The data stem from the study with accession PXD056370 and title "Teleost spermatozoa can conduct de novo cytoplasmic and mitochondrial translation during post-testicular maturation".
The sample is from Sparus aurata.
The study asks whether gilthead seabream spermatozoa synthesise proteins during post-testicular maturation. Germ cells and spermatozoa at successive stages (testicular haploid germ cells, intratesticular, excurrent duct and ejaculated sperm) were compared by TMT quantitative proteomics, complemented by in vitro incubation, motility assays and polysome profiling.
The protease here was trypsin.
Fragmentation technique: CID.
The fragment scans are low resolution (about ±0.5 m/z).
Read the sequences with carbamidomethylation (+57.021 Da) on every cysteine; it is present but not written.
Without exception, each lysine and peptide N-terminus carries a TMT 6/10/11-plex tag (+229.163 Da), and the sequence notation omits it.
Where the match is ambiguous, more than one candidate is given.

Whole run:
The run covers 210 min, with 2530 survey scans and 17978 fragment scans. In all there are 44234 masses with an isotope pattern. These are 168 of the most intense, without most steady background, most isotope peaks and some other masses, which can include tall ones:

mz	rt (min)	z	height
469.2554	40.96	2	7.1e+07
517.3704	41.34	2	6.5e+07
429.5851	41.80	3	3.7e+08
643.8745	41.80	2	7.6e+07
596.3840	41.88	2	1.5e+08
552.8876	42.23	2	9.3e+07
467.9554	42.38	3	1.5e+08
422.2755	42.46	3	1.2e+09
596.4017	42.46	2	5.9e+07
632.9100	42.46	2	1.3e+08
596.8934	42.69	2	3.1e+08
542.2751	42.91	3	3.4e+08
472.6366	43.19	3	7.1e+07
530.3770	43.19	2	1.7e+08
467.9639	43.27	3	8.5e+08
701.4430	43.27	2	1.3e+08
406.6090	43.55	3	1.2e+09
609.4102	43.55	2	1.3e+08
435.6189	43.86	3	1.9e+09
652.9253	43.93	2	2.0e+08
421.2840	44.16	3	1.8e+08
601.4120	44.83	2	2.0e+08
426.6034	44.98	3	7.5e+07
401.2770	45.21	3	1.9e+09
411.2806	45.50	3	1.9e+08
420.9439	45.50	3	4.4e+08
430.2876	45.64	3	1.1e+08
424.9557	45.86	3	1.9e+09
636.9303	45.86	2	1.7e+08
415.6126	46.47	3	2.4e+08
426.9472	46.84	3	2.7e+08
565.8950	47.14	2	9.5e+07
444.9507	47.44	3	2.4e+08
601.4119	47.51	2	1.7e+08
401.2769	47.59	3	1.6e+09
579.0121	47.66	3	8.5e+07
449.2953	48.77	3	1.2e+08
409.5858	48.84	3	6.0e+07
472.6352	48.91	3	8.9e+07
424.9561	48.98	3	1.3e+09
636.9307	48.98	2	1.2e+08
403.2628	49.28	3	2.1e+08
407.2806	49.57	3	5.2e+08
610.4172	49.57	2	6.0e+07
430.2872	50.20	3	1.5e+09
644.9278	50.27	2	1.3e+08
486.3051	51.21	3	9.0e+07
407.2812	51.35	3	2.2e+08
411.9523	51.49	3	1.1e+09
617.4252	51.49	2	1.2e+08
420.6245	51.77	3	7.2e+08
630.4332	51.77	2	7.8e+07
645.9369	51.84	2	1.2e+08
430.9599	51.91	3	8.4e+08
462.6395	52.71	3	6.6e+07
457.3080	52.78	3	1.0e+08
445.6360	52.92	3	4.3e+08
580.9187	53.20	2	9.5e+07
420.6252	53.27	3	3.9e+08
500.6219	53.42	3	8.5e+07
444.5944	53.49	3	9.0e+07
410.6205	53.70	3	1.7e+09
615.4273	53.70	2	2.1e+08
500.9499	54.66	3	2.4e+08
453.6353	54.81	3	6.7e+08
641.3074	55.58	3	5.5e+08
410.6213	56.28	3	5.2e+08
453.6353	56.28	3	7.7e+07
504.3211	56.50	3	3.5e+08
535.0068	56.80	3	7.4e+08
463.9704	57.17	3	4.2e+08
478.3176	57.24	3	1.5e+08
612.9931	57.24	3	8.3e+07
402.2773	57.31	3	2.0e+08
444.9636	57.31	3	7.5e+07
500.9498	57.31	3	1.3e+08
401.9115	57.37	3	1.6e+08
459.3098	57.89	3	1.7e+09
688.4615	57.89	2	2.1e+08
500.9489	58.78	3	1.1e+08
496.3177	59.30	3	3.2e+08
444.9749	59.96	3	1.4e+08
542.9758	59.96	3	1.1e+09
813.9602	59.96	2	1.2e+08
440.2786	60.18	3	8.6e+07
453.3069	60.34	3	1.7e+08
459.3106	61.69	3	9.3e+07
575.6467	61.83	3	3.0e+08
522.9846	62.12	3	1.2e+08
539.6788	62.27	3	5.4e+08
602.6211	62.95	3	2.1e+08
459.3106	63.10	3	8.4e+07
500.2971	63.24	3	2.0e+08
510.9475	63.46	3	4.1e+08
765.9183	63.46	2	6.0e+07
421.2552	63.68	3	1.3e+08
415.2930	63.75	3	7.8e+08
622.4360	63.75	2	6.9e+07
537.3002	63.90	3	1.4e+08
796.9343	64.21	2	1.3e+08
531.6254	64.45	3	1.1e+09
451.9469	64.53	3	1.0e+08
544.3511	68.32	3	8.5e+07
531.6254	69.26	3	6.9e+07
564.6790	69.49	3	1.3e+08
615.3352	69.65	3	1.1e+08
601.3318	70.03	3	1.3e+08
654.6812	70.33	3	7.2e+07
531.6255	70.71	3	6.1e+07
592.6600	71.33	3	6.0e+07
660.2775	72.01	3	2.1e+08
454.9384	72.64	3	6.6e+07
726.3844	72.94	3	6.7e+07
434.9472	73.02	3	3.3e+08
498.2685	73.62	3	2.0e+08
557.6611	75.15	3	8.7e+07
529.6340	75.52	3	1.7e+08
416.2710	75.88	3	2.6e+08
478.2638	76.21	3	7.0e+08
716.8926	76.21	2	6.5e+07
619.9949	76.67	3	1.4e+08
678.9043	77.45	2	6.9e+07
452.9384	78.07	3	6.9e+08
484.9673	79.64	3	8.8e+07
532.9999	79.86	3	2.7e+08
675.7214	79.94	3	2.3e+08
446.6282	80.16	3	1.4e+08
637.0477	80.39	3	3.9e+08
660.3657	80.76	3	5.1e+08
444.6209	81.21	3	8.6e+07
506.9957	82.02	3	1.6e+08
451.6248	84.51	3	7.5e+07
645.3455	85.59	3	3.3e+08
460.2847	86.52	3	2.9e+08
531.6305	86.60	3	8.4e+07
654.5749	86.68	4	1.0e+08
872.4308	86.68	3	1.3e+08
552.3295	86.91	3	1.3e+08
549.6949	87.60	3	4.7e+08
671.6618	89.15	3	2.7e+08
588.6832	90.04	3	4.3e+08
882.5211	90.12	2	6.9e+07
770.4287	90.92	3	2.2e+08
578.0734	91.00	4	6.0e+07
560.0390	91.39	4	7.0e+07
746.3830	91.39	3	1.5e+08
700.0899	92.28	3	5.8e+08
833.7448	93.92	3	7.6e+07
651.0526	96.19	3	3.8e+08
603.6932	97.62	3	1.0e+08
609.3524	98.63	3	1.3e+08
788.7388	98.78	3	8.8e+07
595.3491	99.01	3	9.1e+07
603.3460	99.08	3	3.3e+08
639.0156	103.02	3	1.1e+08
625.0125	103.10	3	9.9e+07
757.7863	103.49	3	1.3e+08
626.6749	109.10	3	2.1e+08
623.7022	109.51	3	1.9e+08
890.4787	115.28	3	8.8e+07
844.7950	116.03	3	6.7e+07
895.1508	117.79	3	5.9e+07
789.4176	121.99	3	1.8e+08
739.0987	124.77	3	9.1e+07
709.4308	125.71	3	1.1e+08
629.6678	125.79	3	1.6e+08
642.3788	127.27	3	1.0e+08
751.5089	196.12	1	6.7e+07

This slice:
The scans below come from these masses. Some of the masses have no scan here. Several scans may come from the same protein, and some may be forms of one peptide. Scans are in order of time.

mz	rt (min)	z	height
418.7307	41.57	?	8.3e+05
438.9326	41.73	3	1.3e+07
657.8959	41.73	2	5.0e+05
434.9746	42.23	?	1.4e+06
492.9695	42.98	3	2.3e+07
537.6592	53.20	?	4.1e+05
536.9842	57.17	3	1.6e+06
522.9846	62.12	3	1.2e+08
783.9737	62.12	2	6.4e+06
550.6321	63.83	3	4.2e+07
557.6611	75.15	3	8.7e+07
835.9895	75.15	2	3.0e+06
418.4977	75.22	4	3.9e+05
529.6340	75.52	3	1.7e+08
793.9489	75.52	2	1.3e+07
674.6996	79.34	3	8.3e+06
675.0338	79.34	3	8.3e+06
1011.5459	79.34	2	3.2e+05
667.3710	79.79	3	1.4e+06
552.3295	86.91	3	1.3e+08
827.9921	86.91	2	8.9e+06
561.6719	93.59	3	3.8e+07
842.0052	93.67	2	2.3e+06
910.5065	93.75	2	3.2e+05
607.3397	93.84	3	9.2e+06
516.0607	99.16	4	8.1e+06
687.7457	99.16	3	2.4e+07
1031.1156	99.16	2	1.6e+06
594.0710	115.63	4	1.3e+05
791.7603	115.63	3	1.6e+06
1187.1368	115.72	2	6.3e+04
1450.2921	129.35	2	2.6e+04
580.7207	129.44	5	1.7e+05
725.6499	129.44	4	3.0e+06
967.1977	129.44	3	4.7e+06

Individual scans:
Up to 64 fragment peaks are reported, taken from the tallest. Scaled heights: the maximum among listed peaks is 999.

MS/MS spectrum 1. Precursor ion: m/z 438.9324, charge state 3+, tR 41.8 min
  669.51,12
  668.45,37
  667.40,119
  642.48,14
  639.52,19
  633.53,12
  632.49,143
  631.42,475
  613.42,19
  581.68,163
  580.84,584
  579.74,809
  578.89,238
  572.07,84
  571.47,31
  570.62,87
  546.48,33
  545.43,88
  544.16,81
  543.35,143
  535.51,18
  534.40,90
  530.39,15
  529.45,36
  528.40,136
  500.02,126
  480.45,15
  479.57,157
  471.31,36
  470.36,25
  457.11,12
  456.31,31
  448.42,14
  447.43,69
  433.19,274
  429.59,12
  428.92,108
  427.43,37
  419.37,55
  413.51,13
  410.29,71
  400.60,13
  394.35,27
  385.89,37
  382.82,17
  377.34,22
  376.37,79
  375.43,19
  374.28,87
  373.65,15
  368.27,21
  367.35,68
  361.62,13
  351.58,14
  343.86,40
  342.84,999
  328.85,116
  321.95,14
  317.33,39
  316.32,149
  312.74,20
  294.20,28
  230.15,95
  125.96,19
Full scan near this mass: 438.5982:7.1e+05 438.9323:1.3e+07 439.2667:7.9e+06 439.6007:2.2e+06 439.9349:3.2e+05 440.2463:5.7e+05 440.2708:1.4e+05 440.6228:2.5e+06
Assignments:
m/z 376.37: y1
m/z 447.43: y2
m/z 534.40: y3
m/z 631.42: y4
m/z 316.32: y4++
m/z 394.35: y5++
m/z 500.02: y8++
m/z 374.28: b2
m/z 528.40: b4
m/z 342.84: b5++
m/z 470.36: b8++
m/z 667.40: b5-NH3
m/z 433.19: precursor-H2O+++
m/z 375.43: b2 isotope
m/z 377.34: y1 isotope
m/z 448.42: y2 isotope
m/z 529.45: b4 isotope
m/z 535.51: y3 isotope
m/z 632.49: y4 isotope
m/z 668.45: b5-NH3 isotope
Sequences that fit:
- SGPGRPSAK (99%)
Protein: High mobility group protein B2 (HMGB2, A0A671UQI4)

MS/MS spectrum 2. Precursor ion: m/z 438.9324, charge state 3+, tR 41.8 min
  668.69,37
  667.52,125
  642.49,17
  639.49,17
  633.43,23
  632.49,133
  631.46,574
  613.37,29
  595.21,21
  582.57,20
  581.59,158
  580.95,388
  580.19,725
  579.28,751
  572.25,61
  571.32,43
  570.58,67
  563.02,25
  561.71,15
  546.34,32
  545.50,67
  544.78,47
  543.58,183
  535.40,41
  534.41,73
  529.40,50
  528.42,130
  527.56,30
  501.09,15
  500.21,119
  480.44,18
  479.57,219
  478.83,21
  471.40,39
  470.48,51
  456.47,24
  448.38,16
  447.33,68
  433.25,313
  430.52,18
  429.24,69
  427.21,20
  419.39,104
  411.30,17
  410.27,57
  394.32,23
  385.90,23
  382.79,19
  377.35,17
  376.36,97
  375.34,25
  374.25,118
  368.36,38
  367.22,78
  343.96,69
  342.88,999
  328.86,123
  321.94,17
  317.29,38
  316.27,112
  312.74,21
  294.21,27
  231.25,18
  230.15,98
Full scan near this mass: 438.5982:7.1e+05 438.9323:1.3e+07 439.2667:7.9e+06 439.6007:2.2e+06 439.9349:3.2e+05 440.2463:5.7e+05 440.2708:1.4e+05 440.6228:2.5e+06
Same precursor as scan 1 and at about the same time. The peaks in common include that scan's b5++, y1, y2, y3, y4, y4++, y5++ and y8++.
Assignments:
m/z 376.36: y1
m/z 447.33: y2
m/z 534.41: y3
m/z 631.46: y4
m/z 316.27: y4++
m/z 394.32: y5++
m/z 500.21: y8++
m/z 374.25: b2
m/z 528.42: b4
m/z 342.88: b5++
m/z 433.25: precursor-H2O+++
m/z 375.34: b2 isotope
m/z 377.35: y1 isotope
m/z 448.38: y2 isotope
m/z 529.40: b4 isotope
m/z 632.49: y4 isotope
Sequences that fit:
- SGPGRPSAK (99%)
Protein: High mobility group protein B2 (HMGB2, A0A671UQI4)

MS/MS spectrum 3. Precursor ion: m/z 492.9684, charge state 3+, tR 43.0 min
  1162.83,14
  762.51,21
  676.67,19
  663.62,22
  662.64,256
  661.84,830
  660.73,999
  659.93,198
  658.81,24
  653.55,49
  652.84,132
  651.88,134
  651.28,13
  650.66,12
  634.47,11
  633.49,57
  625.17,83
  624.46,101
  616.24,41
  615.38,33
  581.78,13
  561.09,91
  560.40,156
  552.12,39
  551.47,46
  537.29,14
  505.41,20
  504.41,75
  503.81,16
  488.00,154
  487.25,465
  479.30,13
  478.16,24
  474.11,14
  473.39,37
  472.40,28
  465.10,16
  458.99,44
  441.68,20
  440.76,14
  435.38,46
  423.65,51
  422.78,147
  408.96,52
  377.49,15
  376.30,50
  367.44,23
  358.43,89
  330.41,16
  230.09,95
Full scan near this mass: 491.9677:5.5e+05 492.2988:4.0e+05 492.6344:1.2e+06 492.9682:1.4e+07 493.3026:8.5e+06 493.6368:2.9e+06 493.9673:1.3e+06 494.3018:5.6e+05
Assignments:
m/z 660.73: y3
m/z 408.96: y4++
m/z 473.39: b7++
m/z 651.88: b8++
m/z 376.30: a2
m/z 487.25: precursor-H2O+++
Sequences that fit:
- SSLGSRQKR (50%)
- other (50%)
Protein: Eosinophil peroxidase-like (LOC115581872, A0A671V1D3), if the peptide is right

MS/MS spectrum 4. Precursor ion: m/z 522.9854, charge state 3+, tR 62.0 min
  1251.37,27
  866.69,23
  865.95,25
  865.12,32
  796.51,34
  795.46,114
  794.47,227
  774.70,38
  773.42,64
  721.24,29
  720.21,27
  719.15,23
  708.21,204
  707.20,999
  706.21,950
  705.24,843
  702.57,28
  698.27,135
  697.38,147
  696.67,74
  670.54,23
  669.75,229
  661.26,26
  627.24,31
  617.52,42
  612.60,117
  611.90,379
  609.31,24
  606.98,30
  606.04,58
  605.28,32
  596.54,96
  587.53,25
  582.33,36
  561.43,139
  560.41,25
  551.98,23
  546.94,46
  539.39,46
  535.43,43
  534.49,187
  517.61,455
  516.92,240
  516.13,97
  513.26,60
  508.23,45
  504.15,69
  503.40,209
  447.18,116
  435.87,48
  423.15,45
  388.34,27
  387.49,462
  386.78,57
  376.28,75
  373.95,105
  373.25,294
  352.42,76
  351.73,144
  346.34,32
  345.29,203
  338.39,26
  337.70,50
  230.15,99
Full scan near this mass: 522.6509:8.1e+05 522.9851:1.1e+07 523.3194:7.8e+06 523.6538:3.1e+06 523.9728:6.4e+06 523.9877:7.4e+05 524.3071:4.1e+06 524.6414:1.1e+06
Assignments:
m/z 376.28: y1
m/z 447.18: y2
m/z 534.49: y3
m/z 697.38: y4
m/z 794.47: y5
m/z 611.90: y7++
m/z 345.29: b1
m/z 702.57: b2
m/z 351.73: b2++
m/z 773.42: b3
m/z 387.49: b3++
m/z 435.87: b4++
m/z 517.61: b5++
m/z 596.54: b7++
m/z 535.43: y3 isotope
m/z 795.46: y5 isotope
Sequences that fit:
- DKAPYSAK (99%)
Protein: High mobility group protein B2 (HMGB2, A0A671UQI4)

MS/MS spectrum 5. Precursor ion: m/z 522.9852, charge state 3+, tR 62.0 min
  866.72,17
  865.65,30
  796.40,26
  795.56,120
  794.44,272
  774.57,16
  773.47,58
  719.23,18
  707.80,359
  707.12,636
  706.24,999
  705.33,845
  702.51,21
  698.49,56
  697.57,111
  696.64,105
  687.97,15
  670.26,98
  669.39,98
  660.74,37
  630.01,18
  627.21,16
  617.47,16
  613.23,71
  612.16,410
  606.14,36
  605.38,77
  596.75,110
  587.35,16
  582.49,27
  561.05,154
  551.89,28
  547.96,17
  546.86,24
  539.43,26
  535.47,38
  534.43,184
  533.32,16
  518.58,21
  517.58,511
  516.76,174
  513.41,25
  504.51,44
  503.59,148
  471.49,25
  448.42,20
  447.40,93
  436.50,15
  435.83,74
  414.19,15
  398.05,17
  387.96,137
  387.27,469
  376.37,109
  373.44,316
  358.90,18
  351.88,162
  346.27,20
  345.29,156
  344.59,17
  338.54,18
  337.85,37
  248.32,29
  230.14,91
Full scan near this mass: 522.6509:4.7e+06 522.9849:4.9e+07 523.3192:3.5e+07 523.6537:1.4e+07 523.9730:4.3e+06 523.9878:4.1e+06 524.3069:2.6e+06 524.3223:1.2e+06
The same precursor as scan 4 and at about the same time. The peaks in common include scan 4's b5++, b7++, y1, y2, y3, y4, y5 and y7++.
Assignments:
m/z 376.37: y1
m/z 447.40: y2
m/z 534.43: y3
m/z 697.57: y4
m/z 794.44: y5
m/z 865.65: y6
m/z 612.16: y7++
m/z 345.29: b1
m/z 702.51: b2
m/z 351.88: b2++
m/z 773.47: b3
m/z 387.27: b3++
m/z 435.83: b4++
m/z 517.58: b5++
m/z 561.05: b6++
m/z 596.75: b7++
m/z 551.89: b6-H2O++
m/z 448.42: y2 isotope
m/z 535.47: y3 isotope
m/z 698.49: y4 isotope
m/z 774.57: b3 isotope
m/z 795.56: y5 isotope
m/z 866.72: y6 isotope
Sequences that fit:
- DKAPYSAK (99%)
Protein: High mobility group protein B2 (HMGB2, A0A671UQI4)

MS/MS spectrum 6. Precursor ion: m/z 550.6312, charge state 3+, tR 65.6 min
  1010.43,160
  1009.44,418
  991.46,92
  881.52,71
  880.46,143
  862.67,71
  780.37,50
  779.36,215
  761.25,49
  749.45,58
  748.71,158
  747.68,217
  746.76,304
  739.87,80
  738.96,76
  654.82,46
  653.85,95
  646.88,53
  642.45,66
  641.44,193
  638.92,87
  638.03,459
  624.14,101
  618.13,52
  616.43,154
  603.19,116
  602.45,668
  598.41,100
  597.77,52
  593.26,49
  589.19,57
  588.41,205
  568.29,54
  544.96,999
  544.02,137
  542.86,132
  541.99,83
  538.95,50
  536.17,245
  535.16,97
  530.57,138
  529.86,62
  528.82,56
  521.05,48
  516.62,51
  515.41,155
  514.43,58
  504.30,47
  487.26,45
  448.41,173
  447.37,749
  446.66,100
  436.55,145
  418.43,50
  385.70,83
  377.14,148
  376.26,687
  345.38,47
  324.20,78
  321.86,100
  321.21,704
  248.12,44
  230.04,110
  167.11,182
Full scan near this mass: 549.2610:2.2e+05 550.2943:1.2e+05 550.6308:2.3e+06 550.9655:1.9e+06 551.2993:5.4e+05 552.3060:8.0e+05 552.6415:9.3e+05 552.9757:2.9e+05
Assignments:
m/z 376.26: y1
m/z 880.46: y5
m/z 345.38: b1
m/z 321.86: b4++
m/z 385.70: b5++
m/z 638.03: b9++
m/z 991.46: y6-NH3
m/z 544.96: precursor-H2O+++
m/z 377.14: y1 isotope
Sequences that fit:
- DLSPQEM(ox)EVK (35%)
- other (65%)
Protein: Zinc finger PHD-type domain-containing protein (A0A671WIJ4), if the peptide is right

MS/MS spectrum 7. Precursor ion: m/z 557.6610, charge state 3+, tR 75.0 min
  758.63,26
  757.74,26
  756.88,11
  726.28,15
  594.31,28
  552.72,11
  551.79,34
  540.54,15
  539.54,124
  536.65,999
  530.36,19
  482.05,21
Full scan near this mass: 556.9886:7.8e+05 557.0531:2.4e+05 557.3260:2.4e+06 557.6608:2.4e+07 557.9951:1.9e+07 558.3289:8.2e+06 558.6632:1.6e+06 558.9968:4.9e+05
Assignments:
m/z 594.31: y3
m/z 482.05: b4++
m/z 539.54: b5++
m/z 551.79: precursor-H2O+++
Sequences that fit:
- VKFEDM(ox)AK (90%)
Protein: High mobility group protein B2 (HMGB2, A0A671UQI4)

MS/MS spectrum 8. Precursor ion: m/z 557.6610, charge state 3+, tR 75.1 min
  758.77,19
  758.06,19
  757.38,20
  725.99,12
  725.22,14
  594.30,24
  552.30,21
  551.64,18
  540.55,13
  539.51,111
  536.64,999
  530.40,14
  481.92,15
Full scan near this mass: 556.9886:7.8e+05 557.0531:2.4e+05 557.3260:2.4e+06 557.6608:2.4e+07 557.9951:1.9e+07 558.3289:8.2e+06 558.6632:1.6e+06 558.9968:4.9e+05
Assignments:
m/z 594.30: y3
m/z 539.51: b5++
Sequences that fit:
- VKFEDM(ox)AK (90%)
Protein: High mobility group protein B2 (HMGB2, A0A671UQI4)

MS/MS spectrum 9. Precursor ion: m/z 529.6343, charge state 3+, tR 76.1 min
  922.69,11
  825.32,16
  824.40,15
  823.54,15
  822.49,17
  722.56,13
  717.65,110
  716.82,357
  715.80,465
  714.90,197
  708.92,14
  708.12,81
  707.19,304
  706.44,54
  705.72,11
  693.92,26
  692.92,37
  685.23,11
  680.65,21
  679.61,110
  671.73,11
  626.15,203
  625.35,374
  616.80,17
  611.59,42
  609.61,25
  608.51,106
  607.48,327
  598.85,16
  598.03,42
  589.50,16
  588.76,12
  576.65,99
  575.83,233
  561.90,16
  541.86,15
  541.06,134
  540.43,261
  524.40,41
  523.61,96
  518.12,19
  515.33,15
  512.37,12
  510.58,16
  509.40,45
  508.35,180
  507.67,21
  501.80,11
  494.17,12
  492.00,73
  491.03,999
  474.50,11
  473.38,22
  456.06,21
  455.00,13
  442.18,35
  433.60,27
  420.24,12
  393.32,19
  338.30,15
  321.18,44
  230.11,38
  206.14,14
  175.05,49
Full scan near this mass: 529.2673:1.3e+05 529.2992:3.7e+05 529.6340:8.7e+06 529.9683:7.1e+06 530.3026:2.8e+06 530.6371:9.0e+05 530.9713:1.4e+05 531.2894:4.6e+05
Assignments:
m/z 175.05: y1
m/z 607.48: y5
m/z 598.03: y8++
m/z 433.60: b3++
m/z 491.03: b4++
m/z 575.83: b6++
m/z 625.35: b7++
m/z 707.19: b8++
m/z 321.18: y2-NH3
m/z 508.35: y4 or b2
m/z 540.43: y7++ or b5++
m/z 523.61: precursor-H2O+++
m/z 608.51: y5 isotope
Sequences that fit:
- YDKDVAVYR (99%)
Protein: High mobility group protein B2 (HMGB2, A0A671UQI4)

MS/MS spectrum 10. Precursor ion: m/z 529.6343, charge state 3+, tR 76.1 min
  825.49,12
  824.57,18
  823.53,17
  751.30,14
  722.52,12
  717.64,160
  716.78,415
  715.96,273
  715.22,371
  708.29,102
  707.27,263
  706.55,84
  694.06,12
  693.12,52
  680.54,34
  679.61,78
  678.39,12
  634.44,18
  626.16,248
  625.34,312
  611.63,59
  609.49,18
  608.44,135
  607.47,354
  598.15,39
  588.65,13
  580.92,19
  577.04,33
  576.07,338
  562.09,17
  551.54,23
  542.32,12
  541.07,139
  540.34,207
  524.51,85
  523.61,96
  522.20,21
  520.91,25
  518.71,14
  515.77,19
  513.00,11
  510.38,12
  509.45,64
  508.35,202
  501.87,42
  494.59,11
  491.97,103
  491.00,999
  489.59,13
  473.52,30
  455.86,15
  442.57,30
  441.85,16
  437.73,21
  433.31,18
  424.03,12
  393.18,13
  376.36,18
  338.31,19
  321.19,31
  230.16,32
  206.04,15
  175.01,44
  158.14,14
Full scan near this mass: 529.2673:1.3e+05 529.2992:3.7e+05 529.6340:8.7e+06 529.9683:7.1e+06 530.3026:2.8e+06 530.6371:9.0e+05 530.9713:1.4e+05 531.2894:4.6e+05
The same precursor as scan 9 and at about the same time. Recurring here: scan 9's b4++, b6++, b7++, b8++, y1, y5 and y8++.
Assignments:
m/z 175.01: y1
m/z 607.47: y5
m/z 598.15: y8++
m/z 491.00: b4++
m/z 576.07: b6++
m/z 625.34: b7++
m/z 707.27: b8++
m/z 321.19: y2-NH3
m/z 508.35: y4 or b2
m/z 540.34: y7++ or b5++
m/z 608.44: y5 isotope
Sequences that fit:
- YDKDVAVYR (99%)
Protein: High mobility group protein B2 (HMGB2, A0A671UQI4)

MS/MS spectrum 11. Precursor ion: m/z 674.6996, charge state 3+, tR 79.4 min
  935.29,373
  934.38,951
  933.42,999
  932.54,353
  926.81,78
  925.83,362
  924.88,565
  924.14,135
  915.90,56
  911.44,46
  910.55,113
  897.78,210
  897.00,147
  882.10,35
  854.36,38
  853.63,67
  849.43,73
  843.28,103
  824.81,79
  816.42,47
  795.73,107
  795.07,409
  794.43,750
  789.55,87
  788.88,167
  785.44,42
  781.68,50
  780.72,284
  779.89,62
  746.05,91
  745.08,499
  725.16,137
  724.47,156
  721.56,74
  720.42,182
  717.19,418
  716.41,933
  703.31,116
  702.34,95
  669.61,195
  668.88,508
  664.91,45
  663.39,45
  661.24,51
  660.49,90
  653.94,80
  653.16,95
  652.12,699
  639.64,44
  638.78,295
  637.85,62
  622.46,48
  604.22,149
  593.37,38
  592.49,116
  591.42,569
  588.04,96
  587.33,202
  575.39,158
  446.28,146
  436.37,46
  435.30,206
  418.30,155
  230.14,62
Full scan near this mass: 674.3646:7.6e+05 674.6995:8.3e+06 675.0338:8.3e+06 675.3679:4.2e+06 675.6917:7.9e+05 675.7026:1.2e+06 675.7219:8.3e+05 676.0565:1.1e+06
Assignments:
m/z 435.30: y3
m/z 591.42: y5
m/z 720.42: y6
m/z 849.43: y7
m/z 604.22: y8++
m/z 660.49: y9++
m/z 724.47: y10++
m/z 788.88: y11++
m/z 853.63: y12++
m/z 446.28: b2
m/z 575.39: b3
m/z 816.42: b5
m/z 587.33: b6++
m/z 652.12: b7++
m/z 716.41: b8++
m/z 745.08: b9++
m/z 794.43: b10++
m/z 843.28: b11++
m/z 924.88: b12++
m/z 785.44: b10-H2O++
m/z 418.30: a2 or y3-NH3
m/z 668.88: precursor-H2O+++
m/z 436.37: y3 isotope
m/z 592.49: y5 isotope
m/z 721.56: y6 isotope
Sequences that fit:
- SEEQLKEEGVPYR (99%)
Protein: Dihydrolipoyl dehydrogenase (DLD, A0A671UEK6)

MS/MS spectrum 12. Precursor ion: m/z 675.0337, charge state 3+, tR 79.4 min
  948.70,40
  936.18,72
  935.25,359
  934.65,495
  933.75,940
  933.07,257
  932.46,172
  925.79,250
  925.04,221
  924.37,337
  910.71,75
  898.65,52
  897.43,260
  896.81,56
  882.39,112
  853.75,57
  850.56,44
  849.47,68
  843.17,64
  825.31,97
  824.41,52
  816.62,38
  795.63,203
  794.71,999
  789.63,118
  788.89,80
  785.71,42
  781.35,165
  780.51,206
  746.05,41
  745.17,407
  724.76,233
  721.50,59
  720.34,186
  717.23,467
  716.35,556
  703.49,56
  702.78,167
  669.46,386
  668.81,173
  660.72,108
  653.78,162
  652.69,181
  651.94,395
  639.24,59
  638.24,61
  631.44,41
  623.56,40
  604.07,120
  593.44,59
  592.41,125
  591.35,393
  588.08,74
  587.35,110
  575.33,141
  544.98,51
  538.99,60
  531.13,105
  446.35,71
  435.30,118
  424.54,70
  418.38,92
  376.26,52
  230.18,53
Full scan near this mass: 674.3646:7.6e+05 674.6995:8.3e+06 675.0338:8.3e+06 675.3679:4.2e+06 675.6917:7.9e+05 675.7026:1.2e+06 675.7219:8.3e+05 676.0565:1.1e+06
Assignments:
m/z 435.30: y3
m/z 591.35: y5
m/z 720.34: y6
m/z 849.47: y7
m/z 604.07: y8++
m/z 660.72: y9++
m/z 724.76: y10++
m/z 788.89: y11++
m/z 446.35: b2
m/z 575.33: b3
m/z 816.62: b5
m/z 587.35: b6++
m/z 651.94: b7++
m/z 716.35: b8++
m/z 745.17: b9++
m/z 794.71: b10++
m/z 843.17: b11++
m/z 924.37: b12++
m/z 418.38: a2 or y3-NH3
m/z 668.81: precursor-H2O+++
m/z 592.41: y5 isotope
m/z 721.50: y6 isotope
m/z 850.56: y7 isotope
Sequences that fit:
- SEEQLKEEGVPYR at M+1 (99%)
Protein: Dihydrolipoyl dehydrogenase (DLD, A0A671UEK6)

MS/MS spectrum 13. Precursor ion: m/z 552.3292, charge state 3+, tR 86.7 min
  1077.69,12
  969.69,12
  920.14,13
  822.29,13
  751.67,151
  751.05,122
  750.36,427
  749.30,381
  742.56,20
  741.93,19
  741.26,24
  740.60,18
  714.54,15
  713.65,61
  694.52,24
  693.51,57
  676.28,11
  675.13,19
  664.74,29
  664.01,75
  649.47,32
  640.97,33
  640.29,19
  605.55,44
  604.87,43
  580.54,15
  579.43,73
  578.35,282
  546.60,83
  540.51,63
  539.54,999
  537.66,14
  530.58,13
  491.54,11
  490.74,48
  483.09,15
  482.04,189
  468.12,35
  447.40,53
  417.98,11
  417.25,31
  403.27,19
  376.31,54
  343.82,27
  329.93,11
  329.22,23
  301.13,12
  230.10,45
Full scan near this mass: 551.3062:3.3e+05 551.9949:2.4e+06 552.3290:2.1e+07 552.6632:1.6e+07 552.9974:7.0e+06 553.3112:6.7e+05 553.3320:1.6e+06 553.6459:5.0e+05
Against scan 7, this peptide measures about 16.00 Da lighter. Recurring here: that scan's b4++ and b5++. Moved by the same mass: scan 7's y3 to 578.35.
Assignments:
m/z 376.31: y1
m/z 447.40: y2
m/z 578.35: y3
m/z 693.51: y4
m/z 664.01: y7++
m/z 329.22: b1
m/z 343.82: b2++
m/z 417.25: b3++
m/z 482.04: b4++
m/z 1077.69: b5
m/z 539.54: b5++
m/z 604.87: b6++
m/z 546.60: precursor-H2O+++
m/z 579.43: y3 isotope
m/z 694.52: y4 isotope
Sequences that fit:
- VKFEDMAK (99%)
Protein: High mobility group protein B2 (HMGB2, A0A671UQI4)

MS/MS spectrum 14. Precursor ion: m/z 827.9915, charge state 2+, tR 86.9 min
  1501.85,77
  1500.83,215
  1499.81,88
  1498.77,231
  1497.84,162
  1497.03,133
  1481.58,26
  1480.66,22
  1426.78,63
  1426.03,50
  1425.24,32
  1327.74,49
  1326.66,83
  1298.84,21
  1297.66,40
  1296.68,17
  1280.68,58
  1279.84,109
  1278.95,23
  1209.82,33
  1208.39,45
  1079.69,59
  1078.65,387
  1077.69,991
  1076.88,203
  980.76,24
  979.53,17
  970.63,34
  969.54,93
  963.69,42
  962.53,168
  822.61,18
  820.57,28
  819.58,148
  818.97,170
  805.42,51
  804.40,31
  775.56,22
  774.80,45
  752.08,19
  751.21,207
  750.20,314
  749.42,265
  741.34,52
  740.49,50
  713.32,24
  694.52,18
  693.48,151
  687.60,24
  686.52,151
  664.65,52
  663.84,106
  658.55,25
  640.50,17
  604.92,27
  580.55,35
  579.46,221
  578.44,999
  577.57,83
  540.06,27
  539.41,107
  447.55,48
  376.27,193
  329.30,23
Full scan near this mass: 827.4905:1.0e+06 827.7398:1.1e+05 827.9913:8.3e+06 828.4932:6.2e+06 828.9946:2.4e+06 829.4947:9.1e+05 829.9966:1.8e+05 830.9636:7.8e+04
Same neutral mass as scan 13, at another charge and at about the same time. The peaks in common include scan 13's b1, b5, b5++, b6++, y1, y3, y4 and y7++.
Assignments:
m/z 376.27: y1
m/z 578.44: y3
m/z 693.48: y4
m/z 969.54: y6
m/z 1326.66: y7
m/z 663.84: y7++
m/z 329.30: b1
m/z 686.52: b2
m/z 962.53: b4
m/z 1077.69: b5
m/z 539.41: b5++
m/z 604.92: b6++
m/z 1279.84: b7
m/z 804.40: y5-H2O
m/z 805.42: y5-NH3
m/z 658.55: a2
m/z 818.97: precursor-H2O++
m/z 579.46: y3 isotope
m/z 687.60: b2 isotope
m/z 694.52: y4 isotope
m/z 963.69: b4 isotope
m/z 970.63: y6 isotope
m/z 1078.65: b5 isotope
m/z 1280.68: b7 isotope
m/z 1327.74: y7 isotope
Sequences that fit:
- VKFEDMAK (99%)
Protein: High mobility group protein B2 (HMGB2, A0A671UQI4)

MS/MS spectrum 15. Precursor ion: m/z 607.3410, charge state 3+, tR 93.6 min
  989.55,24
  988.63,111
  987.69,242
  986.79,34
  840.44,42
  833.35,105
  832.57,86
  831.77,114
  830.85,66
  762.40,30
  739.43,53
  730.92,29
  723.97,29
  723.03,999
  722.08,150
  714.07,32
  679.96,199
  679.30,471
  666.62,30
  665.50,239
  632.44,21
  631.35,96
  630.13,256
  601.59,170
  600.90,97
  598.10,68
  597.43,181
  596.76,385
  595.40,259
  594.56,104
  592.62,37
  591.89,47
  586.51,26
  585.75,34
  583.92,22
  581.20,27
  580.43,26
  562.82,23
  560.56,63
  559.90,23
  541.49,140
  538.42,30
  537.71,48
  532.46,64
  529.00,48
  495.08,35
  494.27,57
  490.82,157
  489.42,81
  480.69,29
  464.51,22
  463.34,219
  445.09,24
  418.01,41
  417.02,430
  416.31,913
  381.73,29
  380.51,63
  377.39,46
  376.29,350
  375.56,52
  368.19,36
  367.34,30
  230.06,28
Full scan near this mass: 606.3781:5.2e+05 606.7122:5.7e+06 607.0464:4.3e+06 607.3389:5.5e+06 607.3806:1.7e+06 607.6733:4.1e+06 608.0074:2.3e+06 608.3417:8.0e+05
Assignments:
m/z 376.29: y1
m/z 463.34: y2
m/z 739.43: y4
m/z 840.44: y5
m/z 987.69: y6
m/z 494.27: y6++
m/z 367.34: b1
m/z 762.40: b6
m/z 833.35: b7
m/z 417.02: b7++
m/z 490.82: b8++
m/z 541.49: b9++
m/z 723.03: b12++
m/z 596.76: b10-H2O++
m/z 679.30: b11++ or y11++
m/z 601.59: precursor-H2O+++
m/z 377.39: y1 isotope
m/z 464.51: y2 isotope
m/z 988.63: y6 isotope
Sequences that fit:
- HPGAAVAFTEFSK (99%)
Protein: High mobility group protein B2 (HMGB2, A0A671UQI4)

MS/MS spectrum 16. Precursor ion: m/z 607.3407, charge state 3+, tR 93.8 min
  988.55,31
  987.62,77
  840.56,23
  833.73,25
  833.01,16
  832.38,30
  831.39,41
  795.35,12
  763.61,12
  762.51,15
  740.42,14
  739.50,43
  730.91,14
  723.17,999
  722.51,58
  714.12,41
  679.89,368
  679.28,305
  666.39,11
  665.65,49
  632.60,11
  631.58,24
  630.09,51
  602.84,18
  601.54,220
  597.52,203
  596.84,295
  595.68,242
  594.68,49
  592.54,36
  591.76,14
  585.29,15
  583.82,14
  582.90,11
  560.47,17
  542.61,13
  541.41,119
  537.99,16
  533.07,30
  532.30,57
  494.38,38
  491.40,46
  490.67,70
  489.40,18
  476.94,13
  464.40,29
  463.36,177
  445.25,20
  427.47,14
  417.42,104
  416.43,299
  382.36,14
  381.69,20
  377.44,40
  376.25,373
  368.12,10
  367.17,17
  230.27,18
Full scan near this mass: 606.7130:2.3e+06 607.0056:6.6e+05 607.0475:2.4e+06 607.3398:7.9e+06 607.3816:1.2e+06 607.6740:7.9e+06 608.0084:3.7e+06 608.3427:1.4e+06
The same precursor as scan 15 and at about the same time. Recurring here: scan 15's b9++, b12++, y1, y2, y4, y5, y6 and y6++.
Assignments:
m/z 376.25: y1
m/z 463.36: y2
m/z 739.50: y4
m/z 840.56: y5
m/z 987.62: y6
m/z 494.38: y6++
m/z 381.69: b6++
m/z 833.73: b7
m/z 541.41: b9++
m/z 723.17: b12++
m/z 722.51: y4-NH3
m/z 596.84: b10-H2O++
m/z 714.12: b12-H2O++
m/z 679.28: y11++ or b11++
m/z 601.54: precursor-H2O+++
m/z 377.44: y1 isotope
m/z 740.42: y4 isotope
m/z 988.55: y6 isotope
Sequences that fit:
- HPGAAVAFTEFSK (99%)
Protein: High mobility group protein B2 (HMGB2, A0A671UQI4)

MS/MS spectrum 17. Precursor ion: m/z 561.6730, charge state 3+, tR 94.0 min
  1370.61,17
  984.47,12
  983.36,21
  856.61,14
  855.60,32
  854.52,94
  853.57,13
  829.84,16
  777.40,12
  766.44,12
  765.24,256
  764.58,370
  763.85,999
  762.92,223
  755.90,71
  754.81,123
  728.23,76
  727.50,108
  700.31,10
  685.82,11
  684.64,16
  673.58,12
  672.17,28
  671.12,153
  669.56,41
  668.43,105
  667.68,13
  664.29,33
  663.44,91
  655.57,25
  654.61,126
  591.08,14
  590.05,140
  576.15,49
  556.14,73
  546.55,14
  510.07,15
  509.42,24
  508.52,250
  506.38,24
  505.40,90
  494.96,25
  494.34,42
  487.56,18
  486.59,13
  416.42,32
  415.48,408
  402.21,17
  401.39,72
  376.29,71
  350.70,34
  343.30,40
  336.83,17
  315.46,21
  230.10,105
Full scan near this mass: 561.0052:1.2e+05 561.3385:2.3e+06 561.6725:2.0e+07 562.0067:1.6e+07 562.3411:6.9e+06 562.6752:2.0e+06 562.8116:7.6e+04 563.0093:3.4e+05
Assignments:
m/z 376.29: y1
m/z 505.40: y2
m/z 668.43: y3
m/z 854.52: y4
m/z 671.12: y6++
m/z 343.30: b1
m/z 350.70: b2++
m/z 415.48: b3++
m/z 508.52: b4++
m/z 590.05: b5++
m/z 654.61: b6++
m/z 506.38: y2 isotope
m/z 669.56: y3 isotope
m/z 855.60: y4 isotope
Sequences that fit:
- IKEWYEK (95%)
Protein: Keratin, type I cytoskeletal 10 (KRT10, P13645, Homo sapiens) (or a close relative), a common contaminant

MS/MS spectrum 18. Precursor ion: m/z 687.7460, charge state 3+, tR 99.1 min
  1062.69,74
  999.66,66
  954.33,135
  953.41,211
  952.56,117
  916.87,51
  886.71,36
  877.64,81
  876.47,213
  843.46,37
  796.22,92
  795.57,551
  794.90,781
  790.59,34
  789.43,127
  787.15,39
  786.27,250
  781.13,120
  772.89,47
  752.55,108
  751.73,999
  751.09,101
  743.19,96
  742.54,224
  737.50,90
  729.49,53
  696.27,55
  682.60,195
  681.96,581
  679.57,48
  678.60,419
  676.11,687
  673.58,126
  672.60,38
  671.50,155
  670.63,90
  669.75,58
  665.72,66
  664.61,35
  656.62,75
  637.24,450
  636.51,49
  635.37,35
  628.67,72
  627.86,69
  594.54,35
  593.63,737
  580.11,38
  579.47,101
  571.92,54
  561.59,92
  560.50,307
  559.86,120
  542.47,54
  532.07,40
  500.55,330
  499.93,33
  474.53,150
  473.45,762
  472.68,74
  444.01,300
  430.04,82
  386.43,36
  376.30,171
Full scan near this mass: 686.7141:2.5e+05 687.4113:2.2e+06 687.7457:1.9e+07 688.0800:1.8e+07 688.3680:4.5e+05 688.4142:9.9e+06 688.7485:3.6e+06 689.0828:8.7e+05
Assignments:
m/z 376.30: y1
m/z 473.45: y2
m/z 560.50: y3
m/z 789.43: y5
m/z 876.47: y6
m/z 1062.69: y7
m/z 532.07: y7++
m/z 886.71: b4
m/z 444.01: b4++
m/z 999.66: b5
m/z 500.55: b5++
m/z 593.63: b6++
m/z 637.24: b7++
m/z 751.73: b9++
m/z 794.90: b10++
m/z 843.46: b11++
m/z 542.47: y3-H2O
m/z 671.50: y4-NH3
m/z 579.47: y8-H2O++
m/z 682.60: b2-H2O
m/z 678.60: b8-H2O++
m/z 742.54: b9-H2O++
m/z 474.53: y2 isotope
m/z 561.59: y3 isotope
m/z 790.59: y5 isotope
m/z 877.64: y6 isotope
Sequences that fit:
- KLGELWSTQSPK (99%)
Protein: High mobility group protein B2 (HMGB2, A0A671UQI4)

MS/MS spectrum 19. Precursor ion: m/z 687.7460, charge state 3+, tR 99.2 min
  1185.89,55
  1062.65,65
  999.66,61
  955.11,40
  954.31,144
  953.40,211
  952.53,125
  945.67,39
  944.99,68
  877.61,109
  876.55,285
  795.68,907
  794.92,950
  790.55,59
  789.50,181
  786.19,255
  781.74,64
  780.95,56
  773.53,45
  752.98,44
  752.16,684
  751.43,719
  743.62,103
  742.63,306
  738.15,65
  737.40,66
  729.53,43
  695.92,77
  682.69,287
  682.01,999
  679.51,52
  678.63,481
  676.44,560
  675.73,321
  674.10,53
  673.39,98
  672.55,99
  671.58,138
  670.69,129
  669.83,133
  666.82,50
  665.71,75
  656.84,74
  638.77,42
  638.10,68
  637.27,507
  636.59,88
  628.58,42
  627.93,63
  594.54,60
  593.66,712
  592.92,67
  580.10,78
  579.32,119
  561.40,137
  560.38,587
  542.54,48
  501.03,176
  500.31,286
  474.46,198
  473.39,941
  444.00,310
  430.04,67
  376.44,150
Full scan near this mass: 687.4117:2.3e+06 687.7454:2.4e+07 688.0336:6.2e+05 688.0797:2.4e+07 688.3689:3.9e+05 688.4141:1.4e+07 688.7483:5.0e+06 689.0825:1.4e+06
Same precursor as scan 18 and at about the same time. Recurring here: that scan's b9++, b10++, y1, y2, y3, y5, y6 and y7.
Assignments:
m/z 376.44: y1
m/z 473.39: y2
m/z 560.38: y3
m/z 789.50: y5
m/z 876.55: y6
m/z 1062.65: y7
m/z 738.15: y11++
m/z 444.00: b4++
m/z 999.66: b5
m/z 500.31: b5++
m/z 1185.89: b6
m/z 593.66: b6++
m/z 637.27: b7++
m/z 751.43: b9++
m/z 794.92: b10++
m/z 627.93: b7-H2O++
m/z 678.63: b8-H2O++
m/z 742.63: b9-H2O++
m/z 786.19: b10-H2O++
m/z 474.46: y2 isotope
m/z 561.40: y3 isotope
m/z 790.55: y5 isotope
m/z 877.61: y6 isotope
Sequences that fit:
- KLGELWSTQSPK (99%)
Protein: High mobility group protein B2 (HMGB2, A0A671UQI4)

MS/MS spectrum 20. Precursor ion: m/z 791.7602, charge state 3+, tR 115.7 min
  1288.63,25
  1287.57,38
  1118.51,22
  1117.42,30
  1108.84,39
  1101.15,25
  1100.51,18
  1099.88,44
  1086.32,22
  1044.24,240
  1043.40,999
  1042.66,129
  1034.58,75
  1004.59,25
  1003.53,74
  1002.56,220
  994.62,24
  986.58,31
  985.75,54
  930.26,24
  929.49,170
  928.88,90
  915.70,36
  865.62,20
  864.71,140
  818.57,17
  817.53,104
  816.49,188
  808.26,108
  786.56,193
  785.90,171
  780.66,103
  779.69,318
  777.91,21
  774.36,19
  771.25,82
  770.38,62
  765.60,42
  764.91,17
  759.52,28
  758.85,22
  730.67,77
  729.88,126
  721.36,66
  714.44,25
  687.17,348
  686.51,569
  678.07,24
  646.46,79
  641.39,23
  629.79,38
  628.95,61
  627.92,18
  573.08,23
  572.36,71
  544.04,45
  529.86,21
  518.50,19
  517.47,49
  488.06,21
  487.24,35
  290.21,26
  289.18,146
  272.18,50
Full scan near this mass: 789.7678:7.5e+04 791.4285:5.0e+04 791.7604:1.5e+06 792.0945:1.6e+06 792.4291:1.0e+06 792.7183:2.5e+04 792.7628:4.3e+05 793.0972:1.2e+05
Assignments:
m/z 289.18: y2
m/z 517.47: y4
m/z 646.46: y5
m/z 759.52: y6
m/z 816.49: y7
m/z 915.70: y8
m/z 1002.56: y9
m/z 1287.57: y12
m/z 994.62: y18++
m/z 544.04: b7++
m/z 572.36: b8++
m/z 628.95: b9++
m/z 686.51: b10++
m/z 729.88: b11++
m/z 779.69: b12++
m/z 808.26: b13++
m/z 864.71: b14++
m/z 929.49: b15++
m/z 1043.40: b17++
m/z 272.18: y2-NH3
m/z 714.44: b4-NH3
m/z 785.90: precursor-H2O+++
m/z 518.50: y4 isotope
m/z 817.53: y7 isotope
m/z 1003.53: y9 isotope
m/z 1288.63: y12 isotope
Sequences that fit:
- RPFTQNLGLDSVGIELDNR (99%)
Protein: Dihydrolipoyl dehydrogenase (DLD, A0A671UEK6)

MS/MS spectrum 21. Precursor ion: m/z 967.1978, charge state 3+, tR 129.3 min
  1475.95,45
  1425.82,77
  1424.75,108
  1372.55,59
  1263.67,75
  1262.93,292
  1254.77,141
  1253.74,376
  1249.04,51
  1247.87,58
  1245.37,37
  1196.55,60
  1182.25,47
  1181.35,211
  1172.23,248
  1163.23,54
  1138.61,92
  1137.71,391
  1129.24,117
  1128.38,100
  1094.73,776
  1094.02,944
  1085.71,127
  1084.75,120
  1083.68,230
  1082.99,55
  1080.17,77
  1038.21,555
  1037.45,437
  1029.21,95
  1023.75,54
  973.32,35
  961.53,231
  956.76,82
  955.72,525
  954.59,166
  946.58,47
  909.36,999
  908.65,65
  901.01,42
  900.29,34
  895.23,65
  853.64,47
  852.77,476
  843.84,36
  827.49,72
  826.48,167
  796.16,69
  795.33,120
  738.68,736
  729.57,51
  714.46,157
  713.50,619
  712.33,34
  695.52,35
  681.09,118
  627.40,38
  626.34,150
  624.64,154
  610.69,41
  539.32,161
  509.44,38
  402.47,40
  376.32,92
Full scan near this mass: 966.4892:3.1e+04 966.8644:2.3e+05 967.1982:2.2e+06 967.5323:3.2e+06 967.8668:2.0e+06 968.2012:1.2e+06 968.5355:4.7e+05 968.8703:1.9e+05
Assignments:
m/z 376.32: y1
m/z 539.32: y2
m/z 626.34: y3
m/z 713.50: y4
m/z 826.48: y5
m/z 954.59: y6
m/z 1083.68: y7
m/z 1196.55: y8
m/z 1424.75: y10
m/z 402.47: b3++
m/z 509.44: b5++
m/z 1247.87: b7
m/z 624.64: b7++
m/z 681.09: b8++
m/z 1475.95: b9
m/z 738.68: b9++
m/z 795.33: b10++
m/z 852.77: b11++
m/z 909.36: b12++
m/z 1037.45: b14++
m/z 1094.02: b15++
m/z 1137.71: b16++
m/z 1181.35: b17++
m/z 1262.93: b18++
m/z 729.57: b9-H2O++
m/z 1172.23: b17-H2O++
m/z 1253.74: b18-H2O++
m/z 961.53: precursor-H2O+++
m/z 627.40: y3 isotope
m/z 714.46: y4 isotope
m/z 827.49: y5 isotope
m/z 1084.75: y7 isotope
m/z 1249.04: b7 isotope
m/z 1425.82: y10 isotope
Sequences that fit:
- SKELTTEIDNNIEQISSYK (99%)
Protein: Keratin, type I cytoskeletal 10 (KRT10, P13645, Homo sapiens) (or a close relative), a common contaminant

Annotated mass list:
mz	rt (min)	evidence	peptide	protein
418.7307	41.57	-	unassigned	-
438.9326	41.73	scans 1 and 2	SGPGRPSAK	HMGB2
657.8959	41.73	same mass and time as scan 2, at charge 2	SGPGRPSAK	HMGB2
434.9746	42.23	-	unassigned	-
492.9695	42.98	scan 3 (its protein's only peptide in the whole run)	SSLGSRQKR (uncertain)	Eosinophil peroxidase-like (A0A671V1D3), if the peptide is right (rests on one peptide)
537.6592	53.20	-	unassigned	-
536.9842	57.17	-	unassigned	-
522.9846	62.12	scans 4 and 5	DKAPYSAK	HMGB2
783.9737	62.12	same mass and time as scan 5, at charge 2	DKAPYSAK	HMGB2
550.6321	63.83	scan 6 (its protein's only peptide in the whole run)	DLSPQEM(ox)EVK (only a guess)	Zinc finger PHD-type domain-containing protein (A0A671WIJ4), if the peptide is right (rests on one peptide)
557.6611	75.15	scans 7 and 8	VKFEDM(ox)AK	HMGB2
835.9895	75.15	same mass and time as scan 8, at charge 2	VKFEDM(ox)AK	HMGB2
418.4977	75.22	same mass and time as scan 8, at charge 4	VKFEDM(ox)AK	HMGB2
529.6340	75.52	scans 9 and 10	YDKDVAVYR	HMGB2
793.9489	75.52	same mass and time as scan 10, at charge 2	YDKDVAVYR	HMGB2
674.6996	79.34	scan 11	SEEQLKEEGVPYR	DLD
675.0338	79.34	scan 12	SEEQLKEEGVPYR at M+1	DLD
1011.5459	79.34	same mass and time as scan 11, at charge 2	SEEQLKEEGVPYR	DLD
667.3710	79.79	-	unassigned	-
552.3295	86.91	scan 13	VKFEDMAK	HMGB2
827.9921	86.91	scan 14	VKFEDMAK	HMGB2
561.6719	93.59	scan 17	IKEWYEK	KRT10 of Homo sapiens (or a close relative), a contaminant
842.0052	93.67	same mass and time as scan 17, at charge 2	IKEWYEK	KRT10 of Homo sapiens (or a close relative), a contaminant
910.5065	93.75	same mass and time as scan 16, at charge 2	HPGAAVAFTEFSK	HMGB2
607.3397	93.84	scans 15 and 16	HPGAAVAFTEFSK	HMGB2
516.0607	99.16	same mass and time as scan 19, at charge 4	KLGELWSTQSPK	HMGB2
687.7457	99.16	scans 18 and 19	KLGELWSTQSPK	HMGB2
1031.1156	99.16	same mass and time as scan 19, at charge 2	KLGELWSTQSPK	HMGB2
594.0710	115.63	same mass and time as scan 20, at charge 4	RPFTQNLGLDSVGIELDNR	DLD
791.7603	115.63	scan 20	RPFTQNLGLDSVGIELDNR	DLD
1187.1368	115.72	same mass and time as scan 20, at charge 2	RPFTQNLGLDSVGIELDNR	DLD
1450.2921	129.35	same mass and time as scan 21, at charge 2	SKELTTEIDNNIEQISSYK	KRT10 of Homo sapiens (or a close relative), a contaminant
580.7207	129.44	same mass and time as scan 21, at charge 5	SKELTTEIDNNIEQISSYK	KRT10 of Homo sapiens (or a close relative), a contaminant
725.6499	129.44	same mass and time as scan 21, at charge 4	SKELTTEIDNNIEQISSYK	KRT10 of Homo sapiens (or a close relative), a contaminant
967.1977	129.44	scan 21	SKELTTEIDNNIEQISSYK	KRT10 of Homo sapiens (or a close relative), a contaminant

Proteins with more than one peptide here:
- Scans 1, 2, 4, 5, 7, 8, 9, 10, 13, 14, 15, 16, 18 and 19: 6 peptides of High mobility group protein B2 (HMGB2, A0A671UQI4). These scans cover residues 30-42, 57-64, 128-147, 155-163 and 177-185 of its 216 residues.
- Scans 11, 12 and 20: 2 peptides of Dihydrolipoyl dehydrogenase (DLD, A0A671UEK6). These scans cover residues 315-333 and 404-416 of its 508 residues.
- Scans 17 and 21: 2 peptides of Keratin, type I cytoskeletal 10 (KRT10, P13645, Homo sapiens), a common contaminant. These scans cover residues 178-184 and 344-362 of its 584 residues.